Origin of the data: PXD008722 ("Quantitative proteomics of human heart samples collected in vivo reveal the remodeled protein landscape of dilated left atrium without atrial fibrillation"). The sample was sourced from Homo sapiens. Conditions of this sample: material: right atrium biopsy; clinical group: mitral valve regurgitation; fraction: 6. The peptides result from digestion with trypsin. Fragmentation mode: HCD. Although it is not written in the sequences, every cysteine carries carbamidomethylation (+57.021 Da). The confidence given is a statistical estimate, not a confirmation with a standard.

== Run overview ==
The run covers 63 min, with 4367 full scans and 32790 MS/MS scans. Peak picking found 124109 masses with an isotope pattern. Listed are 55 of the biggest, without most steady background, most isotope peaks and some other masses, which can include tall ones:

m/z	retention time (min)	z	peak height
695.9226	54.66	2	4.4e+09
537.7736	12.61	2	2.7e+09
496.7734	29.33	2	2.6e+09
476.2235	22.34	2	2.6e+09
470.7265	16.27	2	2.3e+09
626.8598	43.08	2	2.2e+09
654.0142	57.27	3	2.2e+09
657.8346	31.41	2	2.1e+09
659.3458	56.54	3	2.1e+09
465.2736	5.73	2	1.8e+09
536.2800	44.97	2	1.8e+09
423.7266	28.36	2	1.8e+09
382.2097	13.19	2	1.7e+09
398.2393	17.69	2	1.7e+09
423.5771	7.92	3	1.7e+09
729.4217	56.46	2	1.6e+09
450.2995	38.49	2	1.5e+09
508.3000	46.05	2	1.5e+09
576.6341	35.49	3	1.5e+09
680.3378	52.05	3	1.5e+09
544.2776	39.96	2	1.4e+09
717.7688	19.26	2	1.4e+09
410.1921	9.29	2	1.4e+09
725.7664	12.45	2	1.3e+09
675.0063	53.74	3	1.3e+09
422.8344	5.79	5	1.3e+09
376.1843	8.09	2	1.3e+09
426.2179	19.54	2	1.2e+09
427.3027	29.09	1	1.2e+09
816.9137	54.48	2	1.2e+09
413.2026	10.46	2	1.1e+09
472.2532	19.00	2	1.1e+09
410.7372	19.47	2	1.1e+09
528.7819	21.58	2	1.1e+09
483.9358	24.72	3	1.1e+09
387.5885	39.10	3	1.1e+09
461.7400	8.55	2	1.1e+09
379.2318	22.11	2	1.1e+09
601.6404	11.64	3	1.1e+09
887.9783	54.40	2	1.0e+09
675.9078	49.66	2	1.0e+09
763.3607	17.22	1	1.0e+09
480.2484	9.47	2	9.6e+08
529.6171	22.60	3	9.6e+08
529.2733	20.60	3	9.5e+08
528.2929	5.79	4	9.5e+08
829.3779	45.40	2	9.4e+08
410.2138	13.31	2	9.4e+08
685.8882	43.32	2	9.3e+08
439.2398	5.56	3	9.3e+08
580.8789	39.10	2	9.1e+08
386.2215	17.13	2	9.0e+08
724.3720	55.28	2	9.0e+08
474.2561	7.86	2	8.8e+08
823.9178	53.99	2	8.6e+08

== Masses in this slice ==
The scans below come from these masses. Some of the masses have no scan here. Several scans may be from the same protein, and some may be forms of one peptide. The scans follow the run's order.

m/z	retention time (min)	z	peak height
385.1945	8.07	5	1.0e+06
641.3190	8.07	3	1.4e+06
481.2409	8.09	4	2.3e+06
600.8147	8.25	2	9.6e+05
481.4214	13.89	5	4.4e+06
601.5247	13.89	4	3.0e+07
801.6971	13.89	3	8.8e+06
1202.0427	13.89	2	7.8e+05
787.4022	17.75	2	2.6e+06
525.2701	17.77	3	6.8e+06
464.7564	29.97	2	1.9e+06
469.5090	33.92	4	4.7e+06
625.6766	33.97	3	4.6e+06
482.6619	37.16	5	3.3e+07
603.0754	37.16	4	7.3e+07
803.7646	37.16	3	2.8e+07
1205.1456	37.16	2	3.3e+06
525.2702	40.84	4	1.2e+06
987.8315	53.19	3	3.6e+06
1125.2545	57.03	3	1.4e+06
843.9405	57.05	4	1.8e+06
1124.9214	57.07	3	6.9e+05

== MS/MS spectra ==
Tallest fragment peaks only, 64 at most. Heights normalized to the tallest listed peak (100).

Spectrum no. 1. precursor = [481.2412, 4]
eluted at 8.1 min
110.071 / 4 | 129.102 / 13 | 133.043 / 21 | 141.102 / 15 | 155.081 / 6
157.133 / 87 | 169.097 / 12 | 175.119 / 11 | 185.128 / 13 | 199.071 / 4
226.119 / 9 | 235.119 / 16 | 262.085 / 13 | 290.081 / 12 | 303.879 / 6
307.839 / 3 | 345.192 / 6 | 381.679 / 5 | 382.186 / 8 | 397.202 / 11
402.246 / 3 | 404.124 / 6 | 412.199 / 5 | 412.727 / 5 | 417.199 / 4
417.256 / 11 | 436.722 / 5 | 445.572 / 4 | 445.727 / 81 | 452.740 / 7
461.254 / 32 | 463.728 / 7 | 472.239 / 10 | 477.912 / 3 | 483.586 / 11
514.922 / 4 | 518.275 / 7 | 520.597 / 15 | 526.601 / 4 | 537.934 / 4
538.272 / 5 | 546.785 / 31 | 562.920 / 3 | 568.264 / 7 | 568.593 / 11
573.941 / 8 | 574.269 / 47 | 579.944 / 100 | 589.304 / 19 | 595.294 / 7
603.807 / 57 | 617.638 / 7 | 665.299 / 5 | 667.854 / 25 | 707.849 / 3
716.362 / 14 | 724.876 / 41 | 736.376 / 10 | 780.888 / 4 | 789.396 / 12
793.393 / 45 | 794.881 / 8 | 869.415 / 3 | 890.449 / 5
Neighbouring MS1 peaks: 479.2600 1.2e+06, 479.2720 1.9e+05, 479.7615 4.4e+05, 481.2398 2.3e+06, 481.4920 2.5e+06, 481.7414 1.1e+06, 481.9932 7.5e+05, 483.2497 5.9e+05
Leading candidate: AICENKNGNPHRENLR - firm
Protein: Angiogenin (ANG, P03950)
Marked peaks:
175.12	y1 +R
402.25	y3 +NL
412.73	y6^2+ +HRE
461.25	y7^2+ +P
307.84	y7^3+
518.28	y8^2+ +N
546.79	y9^2+ +G
603.81	y10^2+ +N
667.85	y11^2+ +K
445.57	y11^3+
724.88	y12^2+ +N
483.59	y12^3+
789.40	y13^2+ +E
526.60	y13^3+
869.42	y14^2+ +C
579.94	y14^3+
617.64	y15^3+ +I
185.13	b2 +AI
452.74	y7-NH3^2+
538.27	y9-NH3^2+
595.29	y10-NH3^2+
716.36	y12-NH3^2+
780.89	y13-NH3^2+
157.13	a2
235.12	int. PH
262.09	int. CE-CO
290.08	int. CE
404.12	int. CEN
110.07	immonium H
133.04	immonium C(cam)

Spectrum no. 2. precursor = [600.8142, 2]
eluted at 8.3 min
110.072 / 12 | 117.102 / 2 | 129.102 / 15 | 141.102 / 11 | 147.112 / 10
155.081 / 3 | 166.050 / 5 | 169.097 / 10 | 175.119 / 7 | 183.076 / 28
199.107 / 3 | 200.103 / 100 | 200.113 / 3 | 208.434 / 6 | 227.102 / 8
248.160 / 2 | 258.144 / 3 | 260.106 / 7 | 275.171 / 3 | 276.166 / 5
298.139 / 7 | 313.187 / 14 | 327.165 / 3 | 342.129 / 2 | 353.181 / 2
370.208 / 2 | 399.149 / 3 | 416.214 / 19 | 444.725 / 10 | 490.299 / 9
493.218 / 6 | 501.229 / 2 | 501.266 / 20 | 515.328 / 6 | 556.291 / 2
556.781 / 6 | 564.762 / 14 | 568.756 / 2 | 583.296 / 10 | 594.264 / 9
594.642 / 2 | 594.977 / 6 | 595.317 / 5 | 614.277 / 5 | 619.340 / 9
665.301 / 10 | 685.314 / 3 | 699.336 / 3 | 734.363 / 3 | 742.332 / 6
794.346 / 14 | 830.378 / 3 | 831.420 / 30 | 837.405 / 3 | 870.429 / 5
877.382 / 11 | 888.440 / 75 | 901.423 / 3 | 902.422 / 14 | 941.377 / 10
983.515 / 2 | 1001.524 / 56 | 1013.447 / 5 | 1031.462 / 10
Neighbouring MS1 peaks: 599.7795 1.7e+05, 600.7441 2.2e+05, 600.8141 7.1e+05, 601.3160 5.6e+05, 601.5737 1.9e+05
Leading candidate: AQLGPDESKQK - firm
Protein: Histidine--tRNA ligase, cytoplasmic (HARS1, P12081)
Marked peaks:
147.11	y1 +K
275.17	y2 +Q
490.30	y4 +SK
619.34	y5 +E
734.36	y6 +D
831.42	y7 +P
416.21	y7^2+
888.44	y8 +G
444.73	y8^2+
1001.52	y9 +L
501.27	y9^2+
200.10	b2 +AQ
313.19	b3 +L
370.21	b4 +G
129.10	y1-H2O
258.14	y2-NH3
870.43	y8-H2O
983.52	y9-H2O
556.29	y10-H2O^2+
556.78	y10-NH3^2+
183.08	b2-NH3
353.18	b4-NH3
155.08	int. GP
342.13	int. PDE
399.15	int. GPDE
685.31	int. PDESKQ

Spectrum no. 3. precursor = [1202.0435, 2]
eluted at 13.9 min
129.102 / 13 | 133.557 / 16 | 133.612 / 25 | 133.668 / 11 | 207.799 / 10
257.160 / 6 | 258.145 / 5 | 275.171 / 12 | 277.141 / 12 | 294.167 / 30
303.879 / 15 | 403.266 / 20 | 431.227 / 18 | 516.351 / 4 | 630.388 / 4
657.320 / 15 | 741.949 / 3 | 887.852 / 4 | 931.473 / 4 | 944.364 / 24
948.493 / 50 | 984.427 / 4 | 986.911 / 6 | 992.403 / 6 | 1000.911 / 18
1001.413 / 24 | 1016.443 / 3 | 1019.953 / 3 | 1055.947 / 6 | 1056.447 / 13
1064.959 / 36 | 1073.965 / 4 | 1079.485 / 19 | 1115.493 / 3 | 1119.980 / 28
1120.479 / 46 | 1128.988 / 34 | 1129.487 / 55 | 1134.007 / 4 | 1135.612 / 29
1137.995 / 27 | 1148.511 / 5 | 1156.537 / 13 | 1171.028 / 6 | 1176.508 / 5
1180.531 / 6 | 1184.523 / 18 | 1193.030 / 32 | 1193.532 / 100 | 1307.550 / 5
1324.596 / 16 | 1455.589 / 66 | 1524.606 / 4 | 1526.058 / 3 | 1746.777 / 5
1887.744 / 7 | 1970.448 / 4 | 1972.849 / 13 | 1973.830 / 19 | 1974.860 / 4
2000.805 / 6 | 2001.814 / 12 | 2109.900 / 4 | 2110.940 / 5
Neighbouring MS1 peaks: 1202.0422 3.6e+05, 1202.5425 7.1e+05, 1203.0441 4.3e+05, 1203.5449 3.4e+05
Leading candidate: HRHPECYVCTDCGTNLKQK - firm
Protein: PDZ and LIM domain protein 1 (PDLIM1, O00151)
Marked peaks:
275.17	y2 +QK
403.27	y3 +K
516.35	y4 +L
630.39	y5 +N
948.49	y8 +CGT
1324.60	y11 +CTD
1746.78	y14 +CYV
1972.85	y16 +PE
2109.90	y17 +H
294.17	b2 +HR
431.23	b3 +H
657.32	b5 +PE
1079.49	b8 +CYV
1455.59	b11 +CTD
1887.74	b15
944.36	b15^2+
2000.81	b16 +L
1000.91	b16^2+
1064.96	b17^2+ +K
1128.99	b18^2+ +Q
129.10	y1-H2O
257.16	y2-H2O
258.15	y2-NH3
931.47	y8-NH3
277.14	b2-NH3
992.40	b16-NH3^2+
1055.95	b17-H2O^2+
1056.45	b17-NH3^2+
1119.98	b18-H2O^2+
1120.48	b18-NH3^2+
1193.03	p-H2O^2+
1193.53	p-NH3^2+
1001.41	b16^2+ isotope
1129.49	b18^2+ isotope
2001.81	b16 isotope

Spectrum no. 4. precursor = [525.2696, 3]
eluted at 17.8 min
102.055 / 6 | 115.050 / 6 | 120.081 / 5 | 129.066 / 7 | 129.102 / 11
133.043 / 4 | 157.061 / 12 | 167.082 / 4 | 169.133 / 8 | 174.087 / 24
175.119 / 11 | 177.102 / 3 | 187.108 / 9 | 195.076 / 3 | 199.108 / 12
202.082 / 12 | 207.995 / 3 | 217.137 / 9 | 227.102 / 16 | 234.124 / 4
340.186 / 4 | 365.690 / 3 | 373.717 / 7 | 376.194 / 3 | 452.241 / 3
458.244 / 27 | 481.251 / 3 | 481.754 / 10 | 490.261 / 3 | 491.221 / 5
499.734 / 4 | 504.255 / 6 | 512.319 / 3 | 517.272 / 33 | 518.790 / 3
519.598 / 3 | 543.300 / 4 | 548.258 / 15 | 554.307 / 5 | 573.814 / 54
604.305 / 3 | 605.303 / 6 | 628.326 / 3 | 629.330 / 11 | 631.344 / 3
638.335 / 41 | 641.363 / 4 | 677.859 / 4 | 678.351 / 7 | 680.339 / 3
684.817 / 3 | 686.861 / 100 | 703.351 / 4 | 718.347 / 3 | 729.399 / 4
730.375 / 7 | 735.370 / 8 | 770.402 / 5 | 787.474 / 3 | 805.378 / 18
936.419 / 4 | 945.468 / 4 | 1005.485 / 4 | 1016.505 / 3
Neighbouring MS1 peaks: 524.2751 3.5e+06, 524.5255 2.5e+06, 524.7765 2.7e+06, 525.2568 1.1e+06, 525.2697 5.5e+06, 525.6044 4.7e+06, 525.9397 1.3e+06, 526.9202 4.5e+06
Leading candidate: NSPELASESVTQRR - firm
Protein: Supervillin (SVIL, O95425)
Marked peaks:
175.12	y1 +R
373.72	y6^2+
481.75	y8^2+ +SE
517.27	y9^2+ +A
573.81	y10^2+ +L
638.34	y11^2+ +E
686.86	y12^2+ +P
458.24	y12^3+
730.38	y13^2+ +S
202.08	b2 +NS
543.30	y4-NH3
729.40	y6-NH3
945.47	y8-NH3
1016.51	y9-NH3
629.33	y11-H2O^2+
677.86	y12-H2O^2+
678.35	y12-NH3^2+
174.09	a2
519.60	p-NH3^3+
187.11	int. SV
199.11	int. PE-CO
227.10	int. PE
340.19	int. PEL
102.06	immonium E

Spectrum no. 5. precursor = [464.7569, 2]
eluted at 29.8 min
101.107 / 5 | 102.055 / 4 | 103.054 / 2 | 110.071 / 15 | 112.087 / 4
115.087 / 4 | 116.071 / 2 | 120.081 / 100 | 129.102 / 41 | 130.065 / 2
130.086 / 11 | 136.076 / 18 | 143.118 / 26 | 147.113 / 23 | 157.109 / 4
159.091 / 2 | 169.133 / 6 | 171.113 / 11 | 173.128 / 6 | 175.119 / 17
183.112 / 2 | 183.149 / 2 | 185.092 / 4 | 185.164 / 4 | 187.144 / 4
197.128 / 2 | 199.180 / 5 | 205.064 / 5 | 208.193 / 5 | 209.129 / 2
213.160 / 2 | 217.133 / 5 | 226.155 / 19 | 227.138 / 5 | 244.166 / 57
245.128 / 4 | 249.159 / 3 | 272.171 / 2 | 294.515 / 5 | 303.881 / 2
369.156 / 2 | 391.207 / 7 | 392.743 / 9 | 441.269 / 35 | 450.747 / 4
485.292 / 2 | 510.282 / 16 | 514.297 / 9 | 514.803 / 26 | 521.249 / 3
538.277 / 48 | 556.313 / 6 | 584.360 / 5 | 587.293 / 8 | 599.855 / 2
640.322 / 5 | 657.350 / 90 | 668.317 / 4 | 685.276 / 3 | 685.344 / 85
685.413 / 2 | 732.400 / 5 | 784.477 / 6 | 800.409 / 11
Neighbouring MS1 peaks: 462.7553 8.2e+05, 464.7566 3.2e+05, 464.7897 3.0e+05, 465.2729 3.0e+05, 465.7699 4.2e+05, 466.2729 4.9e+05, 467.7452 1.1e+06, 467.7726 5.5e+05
Leading candidate: RFSFFPK - good
Protein: Isoform 2 of Spectrin beta chain, erythrocytic (SPTB, P11277-2)
Marked peaks:
147.11	y1 +K
244.17	y2 +P
391.21	b3 +RFS
538.28	b4 +F
685.34	b5 +F
129.10	y1-H2O
130.09	y1-NH3
226.16	y2-H2O
227.14	y2-NH3
521.25	b4-NH3
668.32	b5-NH3
510.28	a4
657.35	a5
217.13	int. FP-CO
245.13	int. FP
101.11	immonium K
112.09	immonium R-NH3
120.08	immonium F

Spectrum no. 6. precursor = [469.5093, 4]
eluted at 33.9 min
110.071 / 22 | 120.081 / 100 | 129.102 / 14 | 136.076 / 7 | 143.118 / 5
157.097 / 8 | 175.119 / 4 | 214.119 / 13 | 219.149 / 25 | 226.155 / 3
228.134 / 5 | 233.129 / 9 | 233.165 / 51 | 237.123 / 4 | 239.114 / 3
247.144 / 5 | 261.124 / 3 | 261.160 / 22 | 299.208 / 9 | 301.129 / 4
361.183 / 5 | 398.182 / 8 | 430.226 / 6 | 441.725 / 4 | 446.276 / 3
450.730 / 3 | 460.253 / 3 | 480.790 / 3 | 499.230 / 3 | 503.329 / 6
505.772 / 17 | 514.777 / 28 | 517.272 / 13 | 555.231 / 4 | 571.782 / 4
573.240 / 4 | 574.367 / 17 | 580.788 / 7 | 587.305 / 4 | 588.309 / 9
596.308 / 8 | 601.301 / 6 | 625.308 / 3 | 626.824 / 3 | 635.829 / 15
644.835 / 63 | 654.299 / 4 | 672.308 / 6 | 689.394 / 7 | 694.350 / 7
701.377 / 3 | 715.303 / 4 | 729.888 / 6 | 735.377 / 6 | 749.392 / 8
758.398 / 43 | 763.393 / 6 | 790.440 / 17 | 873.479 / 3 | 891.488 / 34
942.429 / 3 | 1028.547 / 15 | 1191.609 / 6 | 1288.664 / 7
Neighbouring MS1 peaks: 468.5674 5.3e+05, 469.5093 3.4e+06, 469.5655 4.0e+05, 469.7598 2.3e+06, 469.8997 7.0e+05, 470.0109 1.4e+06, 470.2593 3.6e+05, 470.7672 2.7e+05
Leading candidate: IFVGGLPYHTTDASLRK - firm
Protein: RNA-binding protein 38 (RBM38, Q9H0Z9) (or a close relative)
Marked peaks:
503.33	y4
574.37	y5 +A
689.39	y6 +D
790.44	y7 +T
891.49	y8 +T
1028.55	y9 +H
514.78	y9^2+
1191.61	y10 +Y
596.31	y10^2+
1288.66	y11 +P
644.84	y11^2+
430.23	y11^3+
701.38	y12^2+ +L
729.89	y13^2+ +G
758.40	y14^2+ +G
261.16	b2 +IF
129.10	y1-H2O
873.48	y8-H2O
505.77	y9-H2O^2+
587.31	y10-H2O^2+
635.83	y11-H2O^2+
749.39	y14-H2O^2+
233.17	a2
157.10	int. VG
214.12	int. VGG
219.15	int. FV-CO
228.13	int. GGL
233.13	int. PY-CO
239.11	int. HT
247.14	int. FV
261.12	int. PY
301.13	int. YH
398.18	int. PYH
499.23	int. PYHT
715.30	int. PYHTTD
110.07	immonium H
120.08	immonium F
136.08	immonium Y

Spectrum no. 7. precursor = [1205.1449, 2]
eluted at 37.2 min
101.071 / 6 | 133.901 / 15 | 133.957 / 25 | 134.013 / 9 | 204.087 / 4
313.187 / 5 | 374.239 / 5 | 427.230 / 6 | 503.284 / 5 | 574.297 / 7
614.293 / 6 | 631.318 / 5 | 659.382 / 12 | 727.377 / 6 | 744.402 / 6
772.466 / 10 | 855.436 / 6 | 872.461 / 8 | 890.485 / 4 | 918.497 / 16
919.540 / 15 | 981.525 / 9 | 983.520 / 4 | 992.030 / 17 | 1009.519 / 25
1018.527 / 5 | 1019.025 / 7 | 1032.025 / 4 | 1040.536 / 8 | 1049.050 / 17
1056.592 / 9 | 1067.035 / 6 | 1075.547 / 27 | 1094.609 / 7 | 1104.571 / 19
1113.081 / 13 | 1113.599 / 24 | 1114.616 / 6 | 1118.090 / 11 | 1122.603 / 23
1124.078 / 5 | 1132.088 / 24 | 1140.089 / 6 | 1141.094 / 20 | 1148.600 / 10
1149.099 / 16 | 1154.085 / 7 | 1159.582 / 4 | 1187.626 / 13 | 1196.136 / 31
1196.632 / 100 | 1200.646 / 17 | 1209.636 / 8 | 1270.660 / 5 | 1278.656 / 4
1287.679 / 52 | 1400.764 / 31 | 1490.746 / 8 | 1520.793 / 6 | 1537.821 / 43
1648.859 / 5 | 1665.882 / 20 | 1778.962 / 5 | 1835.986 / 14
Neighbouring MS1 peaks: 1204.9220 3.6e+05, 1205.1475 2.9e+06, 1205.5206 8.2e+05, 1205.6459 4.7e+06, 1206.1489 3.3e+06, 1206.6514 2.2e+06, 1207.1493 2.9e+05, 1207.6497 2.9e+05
Leading candidate: IAQNFGLQHLSSGHFLRENIK - firm
Protein: Adenylate kinase 4, mitochondrial (AK4, P27144)
Marked peaks:
374.24	y3 +NIK
503.28	y4 +E
659.38	y5 +R
772.47	y6 +L
919.54	y7 +F
1056.59	y8 +H
1200.65	y10 +SG
1287.68	y11 +S
1400.76	y12 +L
1537.82	y13 +H
1665.88	y14 +Q
1778.96	y15 +L
1835.99	y16 +G
918.50	y16^2+
992.03	y17^2+ +F
1049.05	y18^2+ +N
1113.08	y19^2+ +Q
1148.60	y20^2+ +A
313.19	b3 +IAQ
427.23	b4 +N
574.30	b5 +F
631.32	b6 +G
744.40	b7 +L
872.46	b8 +Q
1009.52	b9 +H
1122.60	b10 +L
1209.64	b11 +S
1490.75	b14 +SGH
1018.53	b18^2+
1075.55	b19^2+ +N
1132.09	b20^2+ +I
1270.66	y11-NH3
1520.79	y13-NH3
1648.86	y14-NH3
983.52	y17-NH3^2+
1040.54	y18-NH3^2+
1104.57	y19-NH3^2+
1140.09	y20-NH3^2+
614.29	b6-NH3
727.38	b7-NH3
855.44	b8-NH3
1278.66	b12-H2O
1067.04	b19-NH3^2+
981.53	a9
1094.61	a10
1196.14	p-H2O^2+
1196.63	p-NH3^2+
101.07	immonium Q
1019.03	b18^2+ isotope
1149.10	y20^2+ isotope

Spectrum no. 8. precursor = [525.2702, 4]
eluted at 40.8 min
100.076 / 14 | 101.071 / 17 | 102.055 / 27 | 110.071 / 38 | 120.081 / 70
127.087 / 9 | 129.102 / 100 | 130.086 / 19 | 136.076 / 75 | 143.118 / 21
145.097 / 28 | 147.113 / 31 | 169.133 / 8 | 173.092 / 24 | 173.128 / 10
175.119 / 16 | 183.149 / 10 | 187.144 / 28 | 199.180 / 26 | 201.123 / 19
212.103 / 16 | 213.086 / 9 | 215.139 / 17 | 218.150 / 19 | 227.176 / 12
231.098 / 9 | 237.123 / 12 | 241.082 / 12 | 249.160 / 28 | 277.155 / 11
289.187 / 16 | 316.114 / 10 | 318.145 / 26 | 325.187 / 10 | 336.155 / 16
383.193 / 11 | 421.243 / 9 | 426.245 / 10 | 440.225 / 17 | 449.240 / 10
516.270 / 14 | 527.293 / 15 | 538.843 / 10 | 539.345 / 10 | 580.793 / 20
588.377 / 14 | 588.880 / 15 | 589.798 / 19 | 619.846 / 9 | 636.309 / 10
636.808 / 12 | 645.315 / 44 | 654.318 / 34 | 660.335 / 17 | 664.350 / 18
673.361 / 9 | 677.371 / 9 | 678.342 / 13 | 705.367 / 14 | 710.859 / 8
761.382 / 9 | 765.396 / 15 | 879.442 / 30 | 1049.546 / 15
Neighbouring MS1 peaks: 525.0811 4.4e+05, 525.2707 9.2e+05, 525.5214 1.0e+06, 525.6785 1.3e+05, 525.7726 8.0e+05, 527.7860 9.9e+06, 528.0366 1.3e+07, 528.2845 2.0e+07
Leading candidate: ATYIQTIEEGINTHTHAAK - firm
Protein: Supervillin (SVIL, O95425)
Marked peaks:
147.11	y1 +K
218.15	y2 +A
289.19	y3 +A
145.10	y3^2+
426.25	y4 +H
527.29	y5 +T
664.35	y6 +H
765.40	y7 +T
879.44	y8 +N
440.23	y8^2+
1049.55	y10 +GI
589.80	y11^2+ +E
654.32	y12^2+ +E
710.86	y13^2+ +I
761.38	y14^2+ +T
173.09	b2 +AT
336.16	b3 +Y
449.24	b4 +I
678.34	b6 +QT
129.10	y1-H2O
130.09	y1-NH3
201.12	y2-NH3
516.27	y10-H2O^2+
580.79	y11-H2O^2+
645.32	y12-H2O^2+
318.15	b3-H2O
660.34	b6-H2O
421.24	a4
187.14	int. TI-CO
215.14	int. TI
249.16	int. YI-CO
277.16	int. YI
316.11	int. EEG
101.07	immonium Q
102.06	immonium E
110.07	immonium H
136.08	immonium Y

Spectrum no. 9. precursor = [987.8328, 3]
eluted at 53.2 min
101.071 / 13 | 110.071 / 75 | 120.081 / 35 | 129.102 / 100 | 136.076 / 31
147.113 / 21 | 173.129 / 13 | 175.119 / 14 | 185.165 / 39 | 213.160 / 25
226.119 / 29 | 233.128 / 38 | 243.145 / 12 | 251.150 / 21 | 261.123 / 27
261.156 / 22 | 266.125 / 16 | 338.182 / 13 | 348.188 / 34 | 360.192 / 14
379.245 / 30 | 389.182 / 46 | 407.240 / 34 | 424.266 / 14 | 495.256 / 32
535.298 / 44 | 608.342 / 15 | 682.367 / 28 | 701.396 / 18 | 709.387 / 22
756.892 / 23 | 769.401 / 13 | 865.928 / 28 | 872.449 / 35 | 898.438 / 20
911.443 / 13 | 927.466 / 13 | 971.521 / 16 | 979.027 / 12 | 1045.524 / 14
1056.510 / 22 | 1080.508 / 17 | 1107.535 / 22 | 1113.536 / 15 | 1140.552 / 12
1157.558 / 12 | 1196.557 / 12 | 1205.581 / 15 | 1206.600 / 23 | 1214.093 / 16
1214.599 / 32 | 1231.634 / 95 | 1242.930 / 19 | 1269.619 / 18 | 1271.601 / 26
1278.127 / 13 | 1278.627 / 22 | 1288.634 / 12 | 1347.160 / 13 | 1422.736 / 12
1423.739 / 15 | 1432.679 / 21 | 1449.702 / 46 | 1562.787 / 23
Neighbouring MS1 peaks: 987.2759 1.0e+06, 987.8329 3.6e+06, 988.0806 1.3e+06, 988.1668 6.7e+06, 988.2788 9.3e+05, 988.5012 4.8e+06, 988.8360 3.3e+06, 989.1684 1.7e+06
Leading candidate: GVLHQFSGTETNKIW[Dioxidation]PYVYTLFSNK - good
Protein: Adenylate kinase 4, mitochondrial (AK4, P27144)
Marked peaks:
147.11	y1 +K
261.16	y2 +N
348.19	y3 +S
495.26	y4 +F
608.34	y5 +L
709.39	y6 +T
872.45	y7 +Y
971.52	y8 +V
1231.63	y10 +PY
1449.70	y11 +W[Dioxidation]
1562.79	y12 +I
1140.55	y19^2+
1214.09	y20^2+ +F
1278.13	y21^2+ +Q
407.24	b4
535.30	b5 +Q
682.37	b6 +F
769.40	b7 +S
927.47	b9 +GT
1056.51	b10 +E
1157.56	b11 +T
1271.60	b12 +N
756.89	b14^2+ +KI
865.93	b15^2+ +W[Dioxidation]
1045.52	b18^2+ +PYV
243.15	y2-H2O
1214.60	y10-NH3
1432.68	y11-NH3
1205.58	y20-NH3^2+
1269.62	y21-NH3^2+
129.10	a2
379.25	a4
185.17	int. VL-CO
213.16	int. VL
233.13	int. PY-CO
251.15	int. LH
261.12	int. PY
266.13	int. HQ
360.19	int. PYV
101.07	immonium Q
110.07	immonium H
120.08	immonium F
136.08	immonium Y
1278.63	y21^2+ isotope

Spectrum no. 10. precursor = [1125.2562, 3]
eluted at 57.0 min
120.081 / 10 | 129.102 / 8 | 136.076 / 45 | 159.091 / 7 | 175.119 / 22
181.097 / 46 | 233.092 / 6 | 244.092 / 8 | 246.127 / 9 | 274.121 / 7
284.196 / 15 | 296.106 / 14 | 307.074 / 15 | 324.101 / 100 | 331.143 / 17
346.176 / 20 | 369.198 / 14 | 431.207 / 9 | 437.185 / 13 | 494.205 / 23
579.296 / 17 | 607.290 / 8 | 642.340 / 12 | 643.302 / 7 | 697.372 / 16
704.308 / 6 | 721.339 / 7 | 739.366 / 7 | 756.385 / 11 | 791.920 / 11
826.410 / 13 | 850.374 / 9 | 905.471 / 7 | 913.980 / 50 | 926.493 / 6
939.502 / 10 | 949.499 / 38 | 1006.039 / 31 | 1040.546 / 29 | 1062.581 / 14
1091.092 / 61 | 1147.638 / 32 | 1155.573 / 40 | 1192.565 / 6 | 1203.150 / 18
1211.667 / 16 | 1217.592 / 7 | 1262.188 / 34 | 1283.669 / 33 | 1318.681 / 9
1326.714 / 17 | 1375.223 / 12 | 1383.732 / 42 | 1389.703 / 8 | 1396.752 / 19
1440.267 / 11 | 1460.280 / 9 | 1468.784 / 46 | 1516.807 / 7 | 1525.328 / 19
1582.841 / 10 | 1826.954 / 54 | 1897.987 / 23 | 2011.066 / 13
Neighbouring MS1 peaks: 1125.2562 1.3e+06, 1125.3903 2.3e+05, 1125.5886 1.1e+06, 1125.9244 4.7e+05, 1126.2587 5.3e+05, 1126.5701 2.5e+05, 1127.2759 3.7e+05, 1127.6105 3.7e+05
Leading candidate: YCIGLNETQLGIIAPFWLKDTLENTIGHR at M+1 - firm
Protein: Enoyl-CoA delta isomerase 1, mitochondrial (ECI1, P42126)
Marked peaks:
175.12	y1 +R
369.20	y3 +GH
697.37	y6 +NTI
826.41	y7 +E
939.50	y8 +L
1040.55	y9 +T
1155.57	y10 +D
1283.67	y11 +K
642.34	y11^2+
1396.75	y12 +L
1582.84	y13 +W
791.92	y13^2+
1826.95	y15 +PF
913.98	y15^2+
1897.99	y16 +A
949.50	y16^2+
2011.07	y17 +I
1006.04	y17^2+
1062.58	y18^2+ +I
1091.09	y19^2+ +G
1147.64	y20^2+ +L
1211.67	y21^2+ +Q
1262.19	y22^2+ +T
1326.71	y23^2+ +E
1383.73	y24^2+ +N
1440.27	y25^2+ +L
1468.78	y26^2+ +G
1525.33	y27^2+ +I
324.10	b2 +YC
437.19	b3 +I
494.21	b4 +G
607.29	b5 +L
721.34	b6 +N
850.37	b7 +E
1192.57	b10 +TQL
905.47	y15-NH3^2+
1203.15	y21-NH3^2+
1375.22	y24-NH3^2+
1460.28	y26-NH3^2+
1516.81	y27-NH3^2+
704.31	b6-NH3
296.11	a2
579.30	a5
244.09	int. NE
246.13	int. CI-CO
274.12	int. CI
284.20	int. IGL
331.14	int. CIG
431.21	int. PFW
120.08	immonium F
136.08	immonium Y
159.09	immonium W

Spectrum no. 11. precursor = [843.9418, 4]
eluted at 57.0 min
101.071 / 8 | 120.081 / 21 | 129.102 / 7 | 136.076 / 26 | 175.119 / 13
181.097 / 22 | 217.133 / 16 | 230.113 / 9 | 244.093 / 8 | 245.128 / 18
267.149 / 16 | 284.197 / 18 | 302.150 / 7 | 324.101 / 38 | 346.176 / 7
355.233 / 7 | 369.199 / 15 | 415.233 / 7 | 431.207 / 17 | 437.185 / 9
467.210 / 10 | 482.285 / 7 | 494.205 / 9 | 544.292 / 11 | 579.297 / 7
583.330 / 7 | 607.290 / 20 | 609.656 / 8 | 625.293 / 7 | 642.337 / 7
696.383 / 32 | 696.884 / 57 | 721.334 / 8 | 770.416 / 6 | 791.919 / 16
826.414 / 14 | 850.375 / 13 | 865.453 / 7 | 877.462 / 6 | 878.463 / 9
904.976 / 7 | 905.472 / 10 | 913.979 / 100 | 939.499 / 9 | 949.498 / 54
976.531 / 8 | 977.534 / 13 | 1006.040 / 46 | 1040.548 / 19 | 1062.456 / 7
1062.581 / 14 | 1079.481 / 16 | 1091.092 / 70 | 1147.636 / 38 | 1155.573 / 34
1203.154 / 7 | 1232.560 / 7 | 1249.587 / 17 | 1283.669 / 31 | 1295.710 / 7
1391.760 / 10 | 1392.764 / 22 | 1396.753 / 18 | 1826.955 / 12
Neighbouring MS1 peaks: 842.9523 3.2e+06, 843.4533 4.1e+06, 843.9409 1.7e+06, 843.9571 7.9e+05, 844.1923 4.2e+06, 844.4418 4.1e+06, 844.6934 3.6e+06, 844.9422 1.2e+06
Leading candidate: YCIGLNETQLGIIAPFWLKDTLENTIGHR - firm
Protein: Enoyl-CoA delta isomerase 1, mitochondrial (ECI1, P42126)
Marked peaks:
175.12	y1 +R
369.20	y3 +GH
482.29	y4 +I
583.33	y5 +T
826.41	y7 +EN
939.50	y8 +L
1040.55	y9 +T
1155.57	y10 +D
1283.67	y11 +K
642.34	y11^2+
1396.75	y12 +L
791.92	y13^2+ +W
865.45	y14^2+ +F
1826.96	y15 +P
913.98	y15^2+
609.66	y15^3+
949.50	y16^2+ +A
1006.04	y17^2+ +I
1062.58	y18^2+ +I
1091.09	y19^2+ +G
1147.64	y20^2+ +L
324.10	b2 +YC
437.19	b3 +I
494.21	b4 +G
607.29	b5 +L
721.33	b6 +N
850.38	b7 +E
1079.48	b9 +TQ
1249.59	b11 +LG
904.98	y15-H2O^2+
905.47	y15-NH3^2+
1203.15	y21-NH3^2+
1062.46	b9-NH3
1232.56	b11-NH3
579.30	a5
217.13	int. PF-CO
230.11	int. TQ
244.09	int. NE
245.13	int. PF
284.20	int. IGL
355.23	int. GIIA
431.21	int. PFW
544.29	int. PFWL
101.07	immonium Q
120.08	immonium F
136.08	immonium Y

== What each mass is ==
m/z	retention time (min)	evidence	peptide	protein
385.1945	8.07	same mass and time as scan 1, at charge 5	AICENKNGNPHRENLR	ANG
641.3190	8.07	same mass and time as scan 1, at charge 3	AICENKNGNPHRENLR	ANG
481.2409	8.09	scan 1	AICENKNGNPHRENLR	ANG
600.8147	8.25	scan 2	AQLGPDESKQK	HARS1
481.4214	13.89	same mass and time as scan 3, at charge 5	HRHPECYVCTDCGTNLKQK	PDLIM1
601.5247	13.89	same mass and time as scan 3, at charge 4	HRHPECYVCTDCGTNLKQK	PDLIM1
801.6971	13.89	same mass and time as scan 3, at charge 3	HRHPECYVCTDCGTNLKQK	PDLIM1
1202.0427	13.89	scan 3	HRHPECYVCTDCGTNLKQK	PDLIM1
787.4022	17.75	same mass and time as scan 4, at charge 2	NSPELASESVTQRR	SVIL
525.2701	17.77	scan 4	NSPELASESVTQRR	SVIL
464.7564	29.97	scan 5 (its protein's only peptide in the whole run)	RFSFFPK	SPTB (rests on one peptide)
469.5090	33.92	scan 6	IFVGGLPYHTTDASLRK	RBM38 (or a close relative)
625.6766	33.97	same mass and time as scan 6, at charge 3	IFVGGLPYHTTDASLRK	RBM38 (or a close relative)
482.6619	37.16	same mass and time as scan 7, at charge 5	IAQNFGLQHLSSGHFLRENIK	AK4
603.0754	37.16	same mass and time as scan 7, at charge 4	IAQNFGLQHLSSGHFLRENIK	AK4
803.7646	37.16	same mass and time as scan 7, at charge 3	IAQNFGLQHLSSGHFLRENIK	AK4
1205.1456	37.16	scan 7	IAQNFGLQHLSSGHFLRENIK	AK4
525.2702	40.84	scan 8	ATYIQTIEEGINTHTHAAK	SVIL
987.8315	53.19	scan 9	GVLHQFSGTETNKIW[Dioxidation]PYVYTLFSNK	AK4
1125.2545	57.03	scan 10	YCIGLNETQLGIIAPFWLKDTLENTIGHR at M+1	ECI1
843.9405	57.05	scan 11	YCIGLNETQLGIIAPFWLKDTLENTIGHR	ECI1
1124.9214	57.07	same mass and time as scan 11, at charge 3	YCIGLNETQLGIIAPFWLKDTLENTIGHR	ECI1

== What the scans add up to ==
- Scans 4 and 8: 2 peptides of Supervillin (SVIL, O95425). These scans cover residues 318-331 and 1513-1531 of its 2214 residues.
- Scans 7 and 9: 2 peptides of Adenylate kinase 4, mitochondrial (AK4, P27144). These scans cover residues 25-45 and 189-213 of its 223 residues.